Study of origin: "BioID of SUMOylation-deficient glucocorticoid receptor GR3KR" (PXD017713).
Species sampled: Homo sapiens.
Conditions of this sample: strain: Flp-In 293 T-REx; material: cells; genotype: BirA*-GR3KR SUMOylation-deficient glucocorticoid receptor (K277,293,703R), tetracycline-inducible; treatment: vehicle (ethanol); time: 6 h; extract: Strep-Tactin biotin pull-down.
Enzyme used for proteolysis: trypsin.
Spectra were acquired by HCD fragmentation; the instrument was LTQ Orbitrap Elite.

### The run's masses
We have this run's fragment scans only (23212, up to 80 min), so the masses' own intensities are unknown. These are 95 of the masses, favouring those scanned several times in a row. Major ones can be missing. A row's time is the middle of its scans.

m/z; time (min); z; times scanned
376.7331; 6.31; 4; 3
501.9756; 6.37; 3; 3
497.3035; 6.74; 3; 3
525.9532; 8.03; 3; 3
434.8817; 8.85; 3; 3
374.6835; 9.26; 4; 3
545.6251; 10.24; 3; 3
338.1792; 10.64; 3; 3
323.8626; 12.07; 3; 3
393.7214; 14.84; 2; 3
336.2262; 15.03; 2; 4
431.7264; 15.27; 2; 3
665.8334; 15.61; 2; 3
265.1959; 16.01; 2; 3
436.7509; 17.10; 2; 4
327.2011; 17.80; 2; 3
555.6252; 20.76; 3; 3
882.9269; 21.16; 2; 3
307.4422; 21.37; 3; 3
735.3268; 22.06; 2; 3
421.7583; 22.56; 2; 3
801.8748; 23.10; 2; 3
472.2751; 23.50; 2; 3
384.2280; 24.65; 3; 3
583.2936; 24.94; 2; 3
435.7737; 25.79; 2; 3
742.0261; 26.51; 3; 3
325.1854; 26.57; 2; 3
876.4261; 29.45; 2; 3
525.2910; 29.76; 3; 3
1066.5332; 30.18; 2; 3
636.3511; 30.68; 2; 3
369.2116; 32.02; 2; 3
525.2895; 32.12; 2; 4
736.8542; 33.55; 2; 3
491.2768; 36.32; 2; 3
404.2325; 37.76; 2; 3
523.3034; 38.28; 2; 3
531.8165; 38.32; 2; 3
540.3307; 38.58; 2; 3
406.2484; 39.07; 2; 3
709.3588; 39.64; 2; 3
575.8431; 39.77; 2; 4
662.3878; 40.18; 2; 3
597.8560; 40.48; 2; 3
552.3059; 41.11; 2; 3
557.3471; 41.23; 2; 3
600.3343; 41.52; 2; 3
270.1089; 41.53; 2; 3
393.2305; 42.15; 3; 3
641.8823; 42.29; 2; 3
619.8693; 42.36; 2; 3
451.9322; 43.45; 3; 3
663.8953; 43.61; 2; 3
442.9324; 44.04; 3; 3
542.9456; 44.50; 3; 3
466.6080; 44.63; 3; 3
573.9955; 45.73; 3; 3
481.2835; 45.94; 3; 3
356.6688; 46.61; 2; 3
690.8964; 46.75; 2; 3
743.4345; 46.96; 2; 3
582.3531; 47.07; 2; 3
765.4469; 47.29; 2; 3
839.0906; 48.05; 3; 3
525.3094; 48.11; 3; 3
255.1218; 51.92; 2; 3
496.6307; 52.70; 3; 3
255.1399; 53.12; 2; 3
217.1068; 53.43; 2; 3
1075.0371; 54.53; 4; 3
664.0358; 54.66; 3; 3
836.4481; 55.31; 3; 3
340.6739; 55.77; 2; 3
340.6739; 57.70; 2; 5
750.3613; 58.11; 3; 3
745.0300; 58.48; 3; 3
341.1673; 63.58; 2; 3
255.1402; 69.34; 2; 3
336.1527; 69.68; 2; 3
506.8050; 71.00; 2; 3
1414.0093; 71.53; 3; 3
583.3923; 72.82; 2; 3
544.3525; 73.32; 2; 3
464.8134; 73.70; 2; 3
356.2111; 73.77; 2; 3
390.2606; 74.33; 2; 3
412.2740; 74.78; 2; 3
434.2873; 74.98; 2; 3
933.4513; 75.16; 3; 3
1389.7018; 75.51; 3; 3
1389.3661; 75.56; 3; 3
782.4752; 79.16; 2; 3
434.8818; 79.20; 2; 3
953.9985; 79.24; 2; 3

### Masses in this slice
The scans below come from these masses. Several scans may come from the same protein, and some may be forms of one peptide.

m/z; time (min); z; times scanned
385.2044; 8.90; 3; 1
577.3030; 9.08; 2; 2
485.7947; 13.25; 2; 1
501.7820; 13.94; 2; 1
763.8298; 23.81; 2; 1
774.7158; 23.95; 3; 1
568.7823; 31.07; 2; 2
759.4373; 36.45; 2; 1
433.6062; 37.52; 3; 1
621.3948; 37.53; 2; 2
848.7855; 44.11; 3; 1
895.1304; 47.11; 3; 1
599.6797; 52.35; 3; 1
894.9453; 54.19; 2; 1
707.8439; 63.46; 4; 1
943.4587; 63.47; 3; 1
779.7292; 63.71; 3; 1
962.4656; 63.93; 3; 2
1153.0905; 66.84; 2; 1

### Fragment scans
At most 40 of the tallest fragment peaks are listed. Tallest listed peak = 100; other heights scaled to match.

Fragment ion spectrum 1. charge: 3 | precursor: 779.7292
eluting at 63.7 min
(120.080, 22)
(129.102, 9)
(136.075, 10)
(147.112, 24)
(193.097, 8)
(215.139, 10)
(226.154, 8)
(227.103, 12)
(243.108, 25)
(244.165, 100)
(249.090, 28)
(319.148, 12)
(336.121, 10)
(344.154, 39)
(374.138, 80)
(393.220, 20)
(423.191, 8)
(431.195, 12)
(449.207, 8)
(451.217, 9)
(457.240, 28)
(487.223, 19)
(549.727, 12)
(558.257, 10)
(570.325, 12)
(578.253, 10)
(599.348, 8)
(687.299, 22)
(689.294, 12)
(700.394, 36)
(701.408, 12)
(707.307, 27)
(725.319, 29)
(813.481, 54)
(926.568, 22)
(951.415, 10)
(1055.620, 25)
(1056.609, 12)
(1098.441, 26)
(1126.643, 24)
Ions assigned:
147.112	y(1)
244.165	y(2)
599.348	y(5)
700.394	y(6)
813.481	y(7)
926.568	y(8)
1055.620	y(9)
1126.643	y(10)
249.090	b(2)
336.121	b(3)
449.207	b(4)
578.253	b(5)
725.319	b(6)
951.415	b(8)
1098.441	b(9)
129.102	y(1)-H2O
226.154	y(2)-H2O
431.195	b(4)-H2O
707.307	b(6)-H2O
215.139	internal IT
227.103	internal PE
243.108	internal NQ
344.154	internal TNQ
374.138	internal PEM(+15.99)
457.240	internal ITNQ
487.223	internal PEM(+15.99)L
558.257	internal PEM(+15.99)LA
687.299	internal PEM(+15.99)LAE
120.080	Imm-F
Ranked matches: {"TM(+15.99)SIEFPEM(+15.99)LAEIITNQIPK": "firm, 99%"}

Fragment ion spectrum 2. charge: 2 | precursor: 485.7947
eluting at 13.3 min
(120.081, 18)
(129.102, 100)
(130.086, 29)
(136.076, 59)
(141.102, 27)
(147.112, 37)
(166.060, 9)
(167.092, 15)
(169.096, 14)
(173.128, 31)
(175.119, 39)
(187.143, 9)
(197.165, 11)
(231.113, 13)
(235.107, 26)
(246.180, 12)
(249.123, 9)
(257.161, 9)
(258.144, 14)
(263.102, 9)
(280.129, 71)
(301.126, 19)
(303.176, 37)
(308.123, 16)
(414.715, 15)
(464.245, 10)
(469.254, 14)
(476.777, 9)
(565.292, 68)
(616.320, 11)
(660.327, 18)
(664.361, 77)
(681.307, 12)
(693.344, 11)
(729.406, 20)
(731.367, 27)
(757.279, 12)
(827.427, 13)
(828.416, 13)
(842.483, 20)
Ions assigned:
147.112	y(1)
469.254	y(3)
616.320	y(4)
729.406	y(5)
842.483	y(6)
129.102	y(1)-H2O
130.086	y(1)-NH3
257.161	y(2)-H2O
258.144	y(2)-NH3
120.081	Imm-F
Ranked matches: {"KLLFH(+57.02)QK": "fair, 75%"}

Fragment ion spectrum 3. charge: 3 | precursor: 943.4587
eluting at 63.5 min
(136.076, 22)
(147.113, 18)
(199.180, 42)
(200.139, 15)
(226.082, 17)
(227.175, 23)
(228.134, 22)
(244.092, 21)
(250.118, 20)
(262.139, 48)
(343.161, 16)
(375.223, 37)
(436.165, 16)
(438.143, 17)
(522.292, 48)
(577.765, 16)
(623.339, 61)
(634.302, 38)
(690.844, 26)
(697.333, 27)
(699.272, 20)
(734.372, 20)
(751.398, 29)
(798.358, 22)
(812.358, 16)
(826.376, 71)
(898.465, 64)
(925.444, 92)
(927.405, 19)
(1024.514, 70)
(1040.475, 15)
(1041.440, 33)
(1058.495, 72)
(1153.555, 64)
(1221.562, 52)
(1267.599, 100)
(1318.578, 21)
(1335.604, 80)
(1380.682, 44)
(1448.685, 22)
Ions assigned:
147.113	y(1)
262.139	y(2)
375.223	y(3)
522.292	y(4)
623.339	y(5)
751.398	y(6)
898.465	y(7)
1058.495	y(8)
1221.562	y(9)
1335.604	y(10)
1448.685	y(11)
227.175	b(2)
697.333	b(6)
826.376	b(7)
925.444	b(8)
1024.514	b(9)
1153.555	b(10)
1267.599	b(11)
634.302	b(11) 2+
1380.682	b(12)
690.844	b(12) 2+
734.372	y(6)-NH3
1318.578	y(10)-NH3
199.180	a(2)
200.139	internal NL-CO
226.082	internal EN-H2O
228.134	internal NL
244.092	internal EN
343.161	internal VEN
436.165	internal C(+57.02)FQ
438.143	internal NYC(+57.02)
136.076	Imm-Y
Ranked matches: {"LLDSMHEVVENLLNYC(+57.02)FQTFLDK": "firm, 99%"}

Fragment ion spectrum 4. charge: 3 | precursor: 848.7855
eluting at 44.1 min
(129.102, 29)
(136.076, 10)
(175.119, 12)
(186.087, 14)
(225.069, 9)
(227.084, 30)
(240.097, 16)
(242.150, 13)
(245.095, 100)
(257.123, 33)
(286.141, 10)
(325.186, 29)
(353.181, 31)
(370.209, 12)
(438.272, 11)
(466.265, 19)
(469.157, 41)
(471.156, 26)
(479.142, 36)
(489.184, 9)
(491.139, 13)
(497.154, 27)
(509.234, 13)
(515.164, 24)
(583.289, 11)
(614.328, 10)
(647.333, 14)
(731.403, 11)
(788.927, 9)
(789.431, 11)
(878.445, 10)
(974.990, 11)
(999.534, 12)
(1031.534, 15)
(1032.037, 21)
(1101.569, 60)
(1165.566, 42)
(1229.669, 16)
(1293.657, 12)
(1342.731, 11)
Ions assigned:
175.119	y(1)
731.403	y(7)
878.445	y(8)
1165.566	y(10)
583.289	y(10) 2+
1293.657	y(11)
647.333	y(11) 2+
788.927	y(14) 2+
974.990	y(17) 2+
1031.534	y(18) 2+
186.087	b(2)
257.123	b(3)
370.209	b(4)
1101.569	y(10)-CH4SO
1229.669	y(11)-CH4SO
999.534	y(18)-CH4SO 2+
240.097	b(3)-NH3
353.181	b(4)-NH3
466.265	b(5)-NH3
242.150	internal GAL
286.141	internal DGI
789.431	y(14) 2+ isotope
1032.037	y(18) 2+ isotope
Ranked matches: {"QGALLLEQDGIIKPW(+3.99)M(+15.99)GGEISLR": "good, 90%"}

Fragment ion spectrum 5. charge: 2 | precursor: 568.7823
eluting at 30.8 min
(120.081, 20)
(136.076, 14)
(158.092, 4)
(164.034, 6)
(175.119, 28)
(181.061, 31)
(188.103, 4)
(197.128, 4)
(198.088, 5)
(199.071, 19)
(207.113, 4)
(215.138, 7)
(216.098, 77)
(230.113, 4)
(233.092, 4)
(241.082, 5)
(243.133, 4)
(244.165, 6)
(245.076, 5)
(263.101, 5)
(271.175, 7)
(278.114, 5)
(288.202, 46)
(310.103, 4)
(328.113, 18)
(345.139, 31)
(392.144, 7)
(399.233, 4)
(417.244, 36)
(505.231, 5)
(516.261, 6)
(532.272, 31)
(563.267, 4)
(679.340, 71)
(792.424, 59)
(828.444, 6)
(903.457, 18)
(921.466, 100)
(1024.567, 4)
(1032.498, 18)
Ions assigned:
175.119	y(1)
288.202	y(2)
417.244	y(3)
532.272	y(4)
679.340	y(5)
792.424	y(6)
921.466	y(7)
216.098	b(2)
345.139	b(3)
158.092	y(1)-NH3
271.175	y(2)-NH3
399.233	y(3)-H2O
903.457	y(7)-H2O
1032.498	y(8)-NH3
516.261	y(8)-H2O 2+
198.088	b(2)-H2O
199.071	b(2)-NH3
328.113	b(3)-NH3
188.103	a(2)
215.138	internal EL-CO
243.133	internal EL
245.076	internal DE
263.101	internal FD
392.144	internal FDE
505.231	internal ELFD
120.081	Imm-F
Ranked matches: {"SQELFDEIR": "firm, 99%"}

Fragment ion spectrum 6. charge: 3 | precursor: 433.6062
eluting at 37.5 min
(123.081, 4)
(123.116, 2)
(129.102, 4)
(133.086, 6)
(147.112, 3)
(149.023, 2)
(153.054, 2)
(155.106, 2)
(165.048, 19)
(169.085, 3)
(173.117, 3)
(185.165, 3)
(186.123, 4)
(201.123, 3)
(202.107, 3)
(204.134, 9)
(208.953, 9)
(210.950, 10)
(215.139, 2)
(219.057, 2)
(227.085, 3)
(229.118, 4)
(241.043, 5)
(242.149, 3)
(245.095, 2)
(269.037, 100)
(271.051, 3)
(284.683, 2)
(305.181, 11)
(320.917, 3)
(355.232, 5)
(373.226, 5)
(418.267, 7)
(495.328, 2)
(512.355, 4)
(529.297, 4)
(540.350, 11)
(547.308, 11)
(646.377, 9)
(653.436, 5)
Ions assigned:
147.112	y(1)
204.134	y(2)
305.181	y(3)
418.267	y(4)
547.308	y(5)
646.377	y(6)
186.123	b(1)
540.350	b(5)
653.436	b(6)
129.102	y(1)-H2O
201.123	y(4)-NH3 2+
529.297	y(5)-H2O
512.355	a(5)
242.149	internal LAG
355.232	internal LAGI
Ranked matches: {"(+57.02)-KLAGILVELTGK": "fair, 75%"}

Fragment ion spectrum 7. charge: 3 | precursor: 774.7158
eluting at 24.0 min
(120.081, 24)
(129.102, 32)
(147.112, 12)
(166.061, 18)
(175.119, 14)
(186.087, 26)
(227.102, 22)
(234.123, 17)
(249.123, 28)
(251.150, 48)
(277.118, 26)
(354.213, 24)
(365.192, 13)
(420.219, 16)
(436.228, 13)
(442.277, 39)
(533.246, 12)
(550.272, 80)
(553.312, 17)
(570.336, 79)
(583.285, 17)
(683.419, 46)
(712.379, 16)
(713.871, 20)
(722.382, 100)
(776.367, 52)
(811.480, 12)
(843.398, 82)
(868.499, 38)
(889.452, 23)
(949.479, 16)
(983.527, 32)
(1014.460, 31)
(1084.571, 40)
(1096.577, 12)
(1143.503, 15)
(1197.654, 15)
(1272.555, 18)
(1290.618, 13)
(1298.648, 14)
Ions assigned: no assignments
Ranked matches: none found

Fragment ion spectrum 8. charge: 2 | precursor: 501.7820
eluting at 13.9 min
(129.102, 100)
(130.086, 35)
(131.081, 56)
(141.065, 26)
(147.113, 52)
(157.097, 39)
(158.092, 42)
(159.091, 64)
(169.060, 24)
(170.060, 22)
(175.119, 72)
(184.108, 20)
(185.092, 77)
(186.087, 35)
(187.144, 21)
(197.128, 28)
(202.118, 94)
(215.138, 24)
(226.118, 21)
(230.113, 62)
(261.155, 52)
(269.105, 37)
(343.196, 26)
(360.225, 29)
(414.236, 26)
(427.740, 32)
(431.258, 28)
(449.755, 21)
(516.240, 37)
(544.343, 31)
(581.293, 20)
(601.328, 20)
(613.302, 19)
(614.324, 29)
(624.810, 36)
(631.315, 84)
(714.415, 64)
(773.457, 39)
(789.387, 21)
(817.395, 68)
Ions assigned:
147.113	y(1)
261.155	y(2)
360.225	y(3)
431.258	y(4)
544.343	y(5)
773.457	y(7)
230.113	b(2)
129.102	y(1)-H2O
130.086	y(1)-NH3
343.196	y(3)-NH3
414.236	y(4)-NH3
131.081	a(1)
202.118	a(2)
Ranked matches: {"(+57.02)-TATQLAVNK": "fair, 65%"}

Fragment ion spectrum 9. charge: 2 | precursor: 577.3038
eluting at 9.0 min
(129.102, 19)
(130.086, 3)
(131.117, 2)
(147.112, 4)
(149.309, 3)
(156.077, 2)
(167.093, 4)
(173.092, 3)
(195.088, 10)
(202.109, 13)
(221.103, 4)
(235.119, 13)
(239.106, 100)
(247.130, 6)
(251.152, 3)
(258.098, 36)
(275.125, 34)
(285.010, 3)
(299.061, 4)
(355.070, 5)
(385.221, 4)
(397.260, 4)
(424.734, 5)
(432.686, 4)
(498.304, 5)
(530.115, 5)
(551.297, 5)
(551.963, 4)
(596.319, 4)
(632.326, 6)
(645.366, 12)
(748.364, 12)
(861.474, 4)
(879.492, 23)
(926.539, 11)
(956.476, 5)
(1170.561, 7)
Ions assigned:
147.112	y(1)
385.221	y(3)
498.304	y(4)
645.366	y(5)
879.492	y(7)
275.125	b(2)
129.102	y(1)-H2O
130.086	y(1)-NH3
861.474	y(7)-H2O
247.130	a(2)
596.319	internal PHFLT
Ranked matches: {"HHPHFLTHK": "firm, 99%"}

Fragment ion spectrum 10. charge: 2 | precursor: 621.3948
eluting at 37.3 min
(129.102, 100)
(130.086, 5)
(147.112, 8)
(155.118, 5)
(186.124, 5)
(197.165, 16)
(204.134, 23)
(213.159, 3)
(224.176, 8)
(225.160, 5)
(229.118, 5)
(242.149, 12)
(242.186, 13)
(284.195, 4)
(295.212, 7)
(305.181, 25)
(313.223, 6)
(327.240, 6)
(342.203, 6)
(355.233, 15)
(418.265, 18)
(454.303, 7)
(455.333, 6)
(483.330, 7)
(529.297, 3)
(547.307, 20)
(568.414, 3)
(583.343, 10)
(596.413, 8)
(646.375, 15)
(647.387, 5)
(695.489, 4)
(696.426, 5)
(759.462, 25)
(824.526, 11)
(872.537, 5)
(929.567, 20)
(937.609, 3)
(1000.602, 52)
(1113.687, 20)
Ions assigned:
147.112	y(1)
204.134	y(2)
305.181	y(3)
418.265	y(4)
547.307	y(5)
646.375	y(6)
759.462	y(7)
872.537	y(8)
929.567	y(9)
1000.602	y(10)
1113.687	y(11)
242.186	b(2)
313.223	b(3)
483.330	b(5)
596.413	b(6)
695.489	b(7)
824.526	b(8)
937.609	b(9)
129.102	y(1)-H2O
130.086	y(1)-NH3
186.124	y(2)-H2O
529.297	y(5)-H2O
224.176	b(2)-H2O
225.160	b(2)-NH3
295.212	b(3)-H2O
455.333	a(5)
568.414	a(6)
213.159	internal LV
229.118	internal VE
242.149	internal LAG
284.195	internal GIL
342.203	internal LVE
355.233	internal LAGI
Ranked matches: {"KLAGILVELTGK": "firm, 99%"}

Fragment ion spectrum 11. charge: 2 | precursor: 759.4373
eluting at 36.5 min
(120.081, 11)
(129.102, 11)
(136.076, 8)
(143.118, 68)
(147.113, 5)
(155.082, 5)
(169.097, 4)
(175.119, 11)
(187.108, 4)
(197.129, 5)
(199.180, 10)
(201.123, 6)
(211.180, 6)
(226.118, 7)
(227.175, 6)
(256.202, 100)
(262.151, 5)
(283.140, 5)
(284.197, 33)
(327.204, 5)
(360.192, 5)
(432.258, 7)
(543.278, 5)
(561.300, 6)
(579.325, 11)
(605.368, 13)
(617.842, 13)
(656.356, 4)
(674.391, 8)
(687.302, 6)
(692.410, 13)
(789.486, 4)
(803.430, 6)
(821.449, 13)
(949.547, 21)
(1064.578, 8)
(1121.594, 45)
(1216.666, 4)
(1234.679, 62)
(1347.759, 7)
Ions assigned:
175.119	y(1)
262.151	y(2)
432.258	y(4)
579.325	y(5)
692.410	y(6)
821.449	y(7)
949.547	y(8)
1064.578	y(9)
1121.594	y(10)
561.300	y(10) 2+
1234.679	y(11)
617.842	y(11) 2+
1347.759	y(12)
674.391	y(12) 2+
284.197	b(2)
1216.666	y(11)-H2O
143.118	a(1)
256.202	a(2)
199.180	internal II-CO
201.123	internal IS
227.175	internal II
120.081	Imm-F
Ranked matches: {"(+57.02)-LIIGDKEIFGISR": "good, 85%"}

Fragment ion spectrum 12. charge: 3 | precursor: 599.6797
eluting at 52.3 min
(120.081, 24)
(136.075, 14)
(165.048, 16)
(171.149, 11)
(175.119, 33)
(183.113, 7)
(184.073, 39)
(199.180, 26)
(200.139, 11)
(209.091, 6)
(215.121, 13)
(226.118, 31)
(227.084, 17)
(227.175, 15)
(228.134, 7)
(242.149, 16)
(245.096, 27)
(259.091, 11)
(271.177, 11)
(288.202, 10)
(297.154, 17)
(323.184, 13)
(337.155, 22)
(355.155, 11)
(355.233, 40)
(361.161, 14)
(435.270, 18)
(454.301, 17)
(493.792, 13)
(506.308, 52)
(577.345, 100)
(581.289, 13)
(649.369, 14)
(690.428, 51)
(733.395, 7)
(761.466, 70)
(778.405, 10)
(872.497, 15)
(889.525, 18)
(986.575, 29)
Ions assigned:
175.119	y(1)
288.202	y(2)
435.270	y(3)
506.308	y(4)
577.345	y(5)
690.428	y(6)
761.466	y(7)
889.525	y(8)
986.575	y(9)
493.792	y(9) 2+
227.175	b(2)
355.233	b(3)
454.301	b(4)
271.177	y(2)-NH3
872.497	y(8)-NH3
199.180	a(2)
200.139	internal QV-CO
226.118	internal PQ
228.134	internal QV
242.149	internal LQ
259.091	internal EE
297.154	internal PQA
120.081	Imm-F
Ranked matches: {"LLQVVEEPQALAAFLR": "firm, 99%"}

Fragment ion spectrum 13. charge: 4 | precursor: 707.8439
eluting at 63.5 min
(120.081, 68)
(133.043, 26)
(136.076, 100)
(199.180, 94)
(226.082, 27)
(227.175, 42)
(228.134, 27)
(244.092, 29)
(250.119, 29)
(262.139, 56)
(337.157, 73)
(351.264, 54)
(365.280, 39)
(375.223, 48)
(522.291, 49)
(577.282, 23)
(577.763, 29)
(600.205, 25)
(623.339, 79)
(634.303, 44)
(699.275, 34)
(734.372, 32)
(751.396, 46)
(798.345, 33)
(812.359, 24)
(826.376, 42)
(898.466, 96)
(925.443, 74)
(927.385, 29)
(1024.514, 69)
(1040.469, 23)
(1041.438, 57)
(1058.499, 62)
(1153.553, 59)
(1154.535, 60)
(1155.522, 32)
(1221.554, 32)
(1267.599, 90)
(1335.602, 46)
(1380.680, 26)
Same neutral mass as scan 3, at another charge and at about the same time. Recurring here: scan 3's y(3), y(4), y(5), y(6), y(7), y(8), y(9) and y(10).
Ions assigned:
262.139	y(2)
375.223	y(3)
522.291	y(4)
623.339	y(5)
751.396	y(6)
898.466	y(7)
1058.499	y(8)
1221.554	y(9)
1335.602	y(10)
227.175	b(2)
826.376	b(7)
925.443	b(8)
1024.514	b(9)
1153.553	b(10)
577.282	b(10) 2+
1267.599	b(11)
634.303	b(11) 2+
1380.680	b(12)
734.372	y(6)-NH3
199.180	a(2)
226.082	internal EN-H2O
228.134	internal NL
244.092	internal EN
120.081	Imm-F
133.043	Imm-C(cam)
136.076	Imm-Y
Ranked matches: {"LLDSMHEVVENLLNYC(+57.02)FQTFLDK": "firm, 99%"}

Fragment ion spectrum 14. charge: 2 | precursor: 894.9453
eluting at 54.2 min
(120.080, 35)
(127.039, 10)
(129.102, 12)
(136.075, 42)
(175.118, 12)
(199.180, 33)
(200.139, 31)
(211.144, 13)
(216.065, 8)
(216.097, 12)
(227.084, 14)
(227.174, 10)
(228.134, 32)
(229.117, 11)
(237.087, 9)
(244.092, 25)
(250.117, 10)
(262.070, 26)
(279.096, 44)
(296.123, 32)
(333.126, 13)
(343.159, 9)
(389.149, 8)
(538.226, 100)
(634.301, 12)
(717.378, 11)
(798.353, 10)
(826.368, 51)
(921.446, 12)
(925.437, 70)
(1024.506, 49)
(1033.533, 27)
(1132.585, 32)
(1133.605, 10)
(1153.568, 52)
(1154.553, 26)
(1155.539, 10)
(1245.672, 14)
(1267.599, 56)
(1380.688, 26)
Against scan 13, this peptide measures about 1039.47 Da lighter. Recurring here: that scan's b(2), b(7), b(8), b(9), b(10), b(11), b(11) 2+ and b(12). Moved by the same mass: scan 13's y(10) to 296.123 (y(2) here).
Ions assigned:
296.123	y(2)
227.174	b(2)
826.368	b(7)
925.437	b(8)
1024.506	b(9)
1153.568	b(10)
1267.599	b(11)
634.301	b(11) 2+
1380.688	b(12)
279.096	y(2)-NH3
199.180	a(2)
200.139	internal NL-CO
216.097	internal EN-CO
228.134	internal NL
229.117	internal LD
244.092	internal EN
343.159	internal VEN
136.075	Imm-Y
Ranked matches: {"LLDSMHEVVENLLNY": "firm, 99%"}

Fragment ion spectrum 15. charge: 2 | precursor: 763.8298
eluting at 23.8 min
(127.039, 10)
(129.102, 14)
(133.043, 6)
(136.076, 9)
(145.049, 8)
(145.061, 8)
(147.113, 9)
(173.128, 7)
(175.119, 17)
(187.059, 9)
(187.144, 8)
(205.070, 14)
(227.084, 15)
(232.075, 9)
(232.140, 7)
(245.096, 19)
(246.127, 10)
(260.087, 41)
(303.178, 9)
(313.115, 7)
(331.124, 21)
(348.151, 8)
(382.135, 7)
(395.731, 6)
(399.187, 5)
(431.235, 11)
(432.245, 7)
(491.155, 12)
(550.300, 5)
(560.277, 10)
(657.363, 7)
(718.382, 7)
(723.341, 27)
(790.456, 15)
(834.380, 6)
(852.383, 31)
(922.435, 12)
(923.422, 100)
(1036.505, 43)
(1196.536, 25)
Ions assigned:
175.119	y(1)
232.140	y(2)
303.178	y(3)
431.235	y(4)
560.277	y(5)
723.341	y(6)
852.383	y(7)
923.422	y(8)
1036.505	y(9)
1196.536	y(10)
145.061	b(2)
260.087	b(3)
331.124	b(4)
491.155	b(5)
834.380	y(7)-H2O
313.115	b(4)-H2O
232.075	internal AC(+57.02)
133.043	Imm-C(cam)
136.076	Imm-Y
Ranked matches: {"SGDAC(+57.02)IAEYQ(+0.98)QAGR": "good, 95%", "SGDAC(+57.02)IAEYQQ(+0.98)AGR": "speculative, 5%"}

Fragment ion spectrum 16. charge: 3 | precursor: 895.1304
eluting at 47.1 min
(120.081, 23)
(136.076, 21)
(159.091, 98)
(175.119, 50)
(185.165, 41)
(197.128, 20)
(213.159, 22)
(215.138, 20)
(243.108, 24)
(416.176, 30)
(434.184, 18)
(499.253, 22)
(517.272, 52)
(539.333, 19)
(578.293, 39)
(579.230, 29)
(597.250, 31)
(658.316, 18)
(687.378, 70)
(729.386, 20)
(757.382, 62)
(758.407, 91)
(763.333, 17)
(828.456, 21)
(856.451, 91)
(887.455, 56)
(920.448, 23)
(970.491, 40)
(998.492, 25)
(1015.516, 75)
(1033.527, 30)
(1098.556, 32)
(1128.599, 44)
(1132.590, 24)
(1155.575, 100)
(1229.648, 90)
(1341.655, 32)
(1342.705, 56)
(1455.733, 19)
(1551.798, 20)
Ions assigned:
175.119	y(1)
517.272	y(4)
687.378	y(6)
758.407	y(7)
887.455	y(8)
1015.516	y(9)
1128.599	y(10)
1229.648	y(11)
658.316	b(5)
757.382	b(6)
856.451	b(7)
970.491	b(8)
1098.556	b(9)
1155.575	b(10)
578.293	b(10) 2+
1341.655	b(11)
998.492	y(9)-NH3
729.386	a(6)
828.456	a(7)
197.128	internal IT-H2O
215.138	internal IT
243.108	internal NQ
159.091	Imm-W
Ranked matches: {"(+57.02)-RVEESVVNQGWITLQEAGINLDR": "tentative, 50%", "RVEE(+57.02)SVVNQGWITLQEAGINLDR": "speculative, 5%", "RVE(+57.02)ESVVNQGWITLQEAGINLDR": "speculative, 5%"}

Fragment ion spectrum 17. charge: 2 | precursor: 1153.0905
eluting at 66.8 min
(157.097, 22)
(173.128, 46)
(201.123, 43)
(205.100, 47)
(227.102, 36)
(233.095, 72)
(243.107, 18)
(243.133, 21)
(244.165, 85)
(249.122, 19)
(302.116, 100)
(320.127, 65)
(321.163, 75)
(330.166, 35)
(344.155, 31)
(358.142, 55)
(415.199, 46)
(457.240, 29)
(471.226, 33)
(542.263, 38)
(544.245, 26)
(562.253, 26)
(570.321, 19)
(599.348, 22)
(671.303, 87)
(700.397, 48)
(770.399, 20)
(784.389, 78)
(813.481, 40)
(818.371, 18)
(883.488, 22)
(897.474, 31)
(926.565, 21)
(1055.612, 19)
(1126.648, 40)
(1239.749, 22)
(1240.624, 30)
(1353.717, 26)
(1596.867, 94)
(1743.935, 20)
Against scan 1, the neutral mass is about 32.00 Da lighter. Recurring here: that scan's y(2), y(5), y(6), y(7), y(8), y(9) and y(10).
Ions assigned:
244.165	y(2)
599.348	y(5)
700.397	y(6)
813.481	y(7)
926.565	y(8)
1055.612	y(9)
1126.648	y(10)
1596.867	y(14)
1743.935	y(15)
233.095	b(2)
320.127	b(3)
562.253	b(5)
302.116	b(3)-H2O
415.199	b(4)-H2O
544.245	b(5)-H2O
205.100	a(2)
173.128	internal SI-CO
201.123	internal SI
227.102	internal PE
243.107	internal NQ
243.133	internal IE
330.166	internal SIE
344.155	internal TNQ
358.142	internal PEM
457.240	internal ITNQ
471.226	internal PEML
542.263	internal PEMLA
671.303	internal PEMLAE
Ranked matches: {"TMSIEFPEMLAEIITNQIPK": "firm, 99%"}

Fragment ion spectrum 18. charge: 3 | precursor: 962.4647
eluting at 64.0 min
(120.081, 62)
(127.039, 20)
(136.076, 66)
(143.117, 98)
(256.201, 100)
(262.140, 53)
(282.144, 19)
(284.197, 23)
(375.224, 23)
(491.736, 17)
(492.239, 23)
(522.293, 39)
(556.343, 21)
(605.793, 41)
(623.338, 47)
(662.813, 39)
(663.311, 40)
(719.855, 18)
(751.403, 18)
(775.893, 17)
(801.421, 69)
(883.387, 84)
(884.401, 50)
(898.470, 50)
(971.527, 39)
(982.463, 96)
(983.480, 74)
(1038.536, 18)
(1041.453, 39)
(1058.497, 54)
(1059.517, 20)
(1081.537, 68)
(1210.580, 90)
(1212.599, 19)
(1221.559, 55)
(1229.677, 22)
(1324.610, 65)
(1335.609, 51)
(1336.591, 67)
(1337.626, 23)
Ions assigned:
262.140	y(2)
375.224	y(3)
522.293	y(4)
623.338	y(5)
751.403	y(6)
898.470	y(7)
1058.497	y(8)
1221.559	y(9)
1335.609	y(10)
284.197	b(2)
883.387	b(7)
982.463	b(8)
491.736	b(8) 2+
1081.537	b(9)
1210.580	b(10)
605.793	b(10) 2+
1324.610	b(11)
662.813	b(11) 2+
775.893	b(13) 2+
143.117	a(1)
256.201	a(2)
120.081	Imm-F
136.076	Imm-Y
663.311	b(11) 2+ isotope
Ranked matches: {"(+57.02)-LLDSMHEVVENLLNYC(+57.02)FQTFLDK": "speculative, 35%", "LLDSMH(+57.02)EVVENLLNYC(+57.02)FQTFLDK": "speculative, 5%"}

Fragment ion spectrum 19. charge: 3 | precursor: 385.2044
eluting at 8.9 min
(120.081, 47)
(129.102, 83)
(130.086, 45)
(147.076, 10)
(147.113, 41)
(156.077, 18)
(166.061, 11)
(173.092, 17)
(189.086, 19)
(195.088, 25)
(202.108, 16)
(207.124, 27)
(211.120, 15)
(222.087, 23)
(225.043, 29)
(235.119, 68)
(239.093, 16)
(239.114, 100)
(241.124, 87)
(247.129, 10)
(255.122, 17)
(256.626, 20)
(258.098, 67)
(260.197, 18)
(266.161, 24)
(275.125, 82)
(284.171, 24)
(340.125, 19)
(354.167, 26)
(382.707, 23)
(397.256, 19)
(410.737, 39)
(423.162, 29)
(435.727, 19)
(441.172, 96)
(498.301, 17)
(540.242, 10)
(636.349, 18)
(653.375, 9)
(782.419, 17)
Same neutral mass as scan 9, in a different charge state and at about the same time. Recurring here: scan 9's b(2), y(1) and y(4).
Ions assigned:
147.113	y(1)
284.171	y(2)
498.301	y(4)
275.125	b(2)
255.122	b(4) 2+
129.102	y(1)-H2O
130.086	y(1)-NH3
266.161	y(2)-H2O
354.167	b(3)-H2O
247.129	a(2)
120.081	Imm-F
Ranked matches: {"HHPHFLTHK": "firm, 98%"}

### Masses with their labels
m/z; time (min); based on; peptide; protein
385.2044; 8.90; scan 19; HHPHFLTHK; MYO1C
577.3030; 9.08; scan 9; HHPHFLTHK; MYO1C
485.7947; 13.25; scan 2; KLLFH(+57.02)QK (uncertain); NR3C1, if the peptide is right
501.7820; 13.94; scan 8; (+57.02)-TATQLAVNK (uncertain); CCT7, if the peptide is right
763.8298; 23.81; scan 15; SGDAC(+57.02)IAEYQ(+0.98)QAGR (site uncertain); birA of Escherichia coli, a contaminant
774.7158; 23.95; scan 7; unlabelled; -
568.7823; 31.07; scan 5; SQELFDEIR; NR3C1
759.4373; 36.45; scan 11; (+57.02)-LIIGDKEIFGISR; birA of Escherichia coli, a contaminant
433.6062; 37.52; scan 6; (+57.02)-KLAGILVELTGK (uncertain); birA of Escherichia coli, a contaminant, if the peptide is right
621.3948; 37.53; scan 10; KLAGILVELTGK; birA of Escherichia coli, a contaminant
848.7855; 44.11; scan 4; QGALLLEQDGIIKPW(+3.99)M(+15.99)GGEISLR; birA of Escherichia coli, a contaminant
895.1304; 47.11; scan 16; (+57.02)-RVEESVVNQGWITLQEAGINLDR (only a guess); birA of Escherichia coli, a contaminant, if the peptide is right
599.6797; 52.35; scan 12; LLQVVEEPQALAAFLR; GRWD1
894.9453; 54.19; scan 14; LLDSMHEVVENLLNY; NR3C1
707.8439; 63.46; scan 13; LLDSMHEVVENLLNYC(+57.02)FQTFLDK; NR3C1
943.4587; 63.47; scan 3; LLDSMHEVVENLLNYC(+57.02)FQTFLDK; NR3C1
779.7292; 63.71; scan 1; TM(+15.99)SIEFPEM(+15.99)LAEIITNQIPK; NR3C1
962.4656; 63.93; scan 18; (+57.02)-LLDSMHEVVENLLNYC(+57.02)FQTFLDK (only a guess); NR3C1, if the peptide is right
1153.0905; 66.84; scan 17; TMSIEFPEMLAEIITNQIPK; NR3C1

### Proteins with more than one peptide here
- Scans 1, 3, 5, 13, 14 and 17: 4 peptides of Glucocorticoid receptor (NR3C1, P04150). These scans cover residues 682-690 and 721-763 of its 777 residues. Scans 2 and 18 may belong here too.
- Scans 4, 10, 11 and 15: 4 peptides of Bifunctional ligase/repressor BirA (birA, P06709, Escherichia coli), a common contaminant. These scans cover residues 103-116, 183-194, 278-290 and 295-317 of its 321 residues. Scans 6 and 16 may belong here too.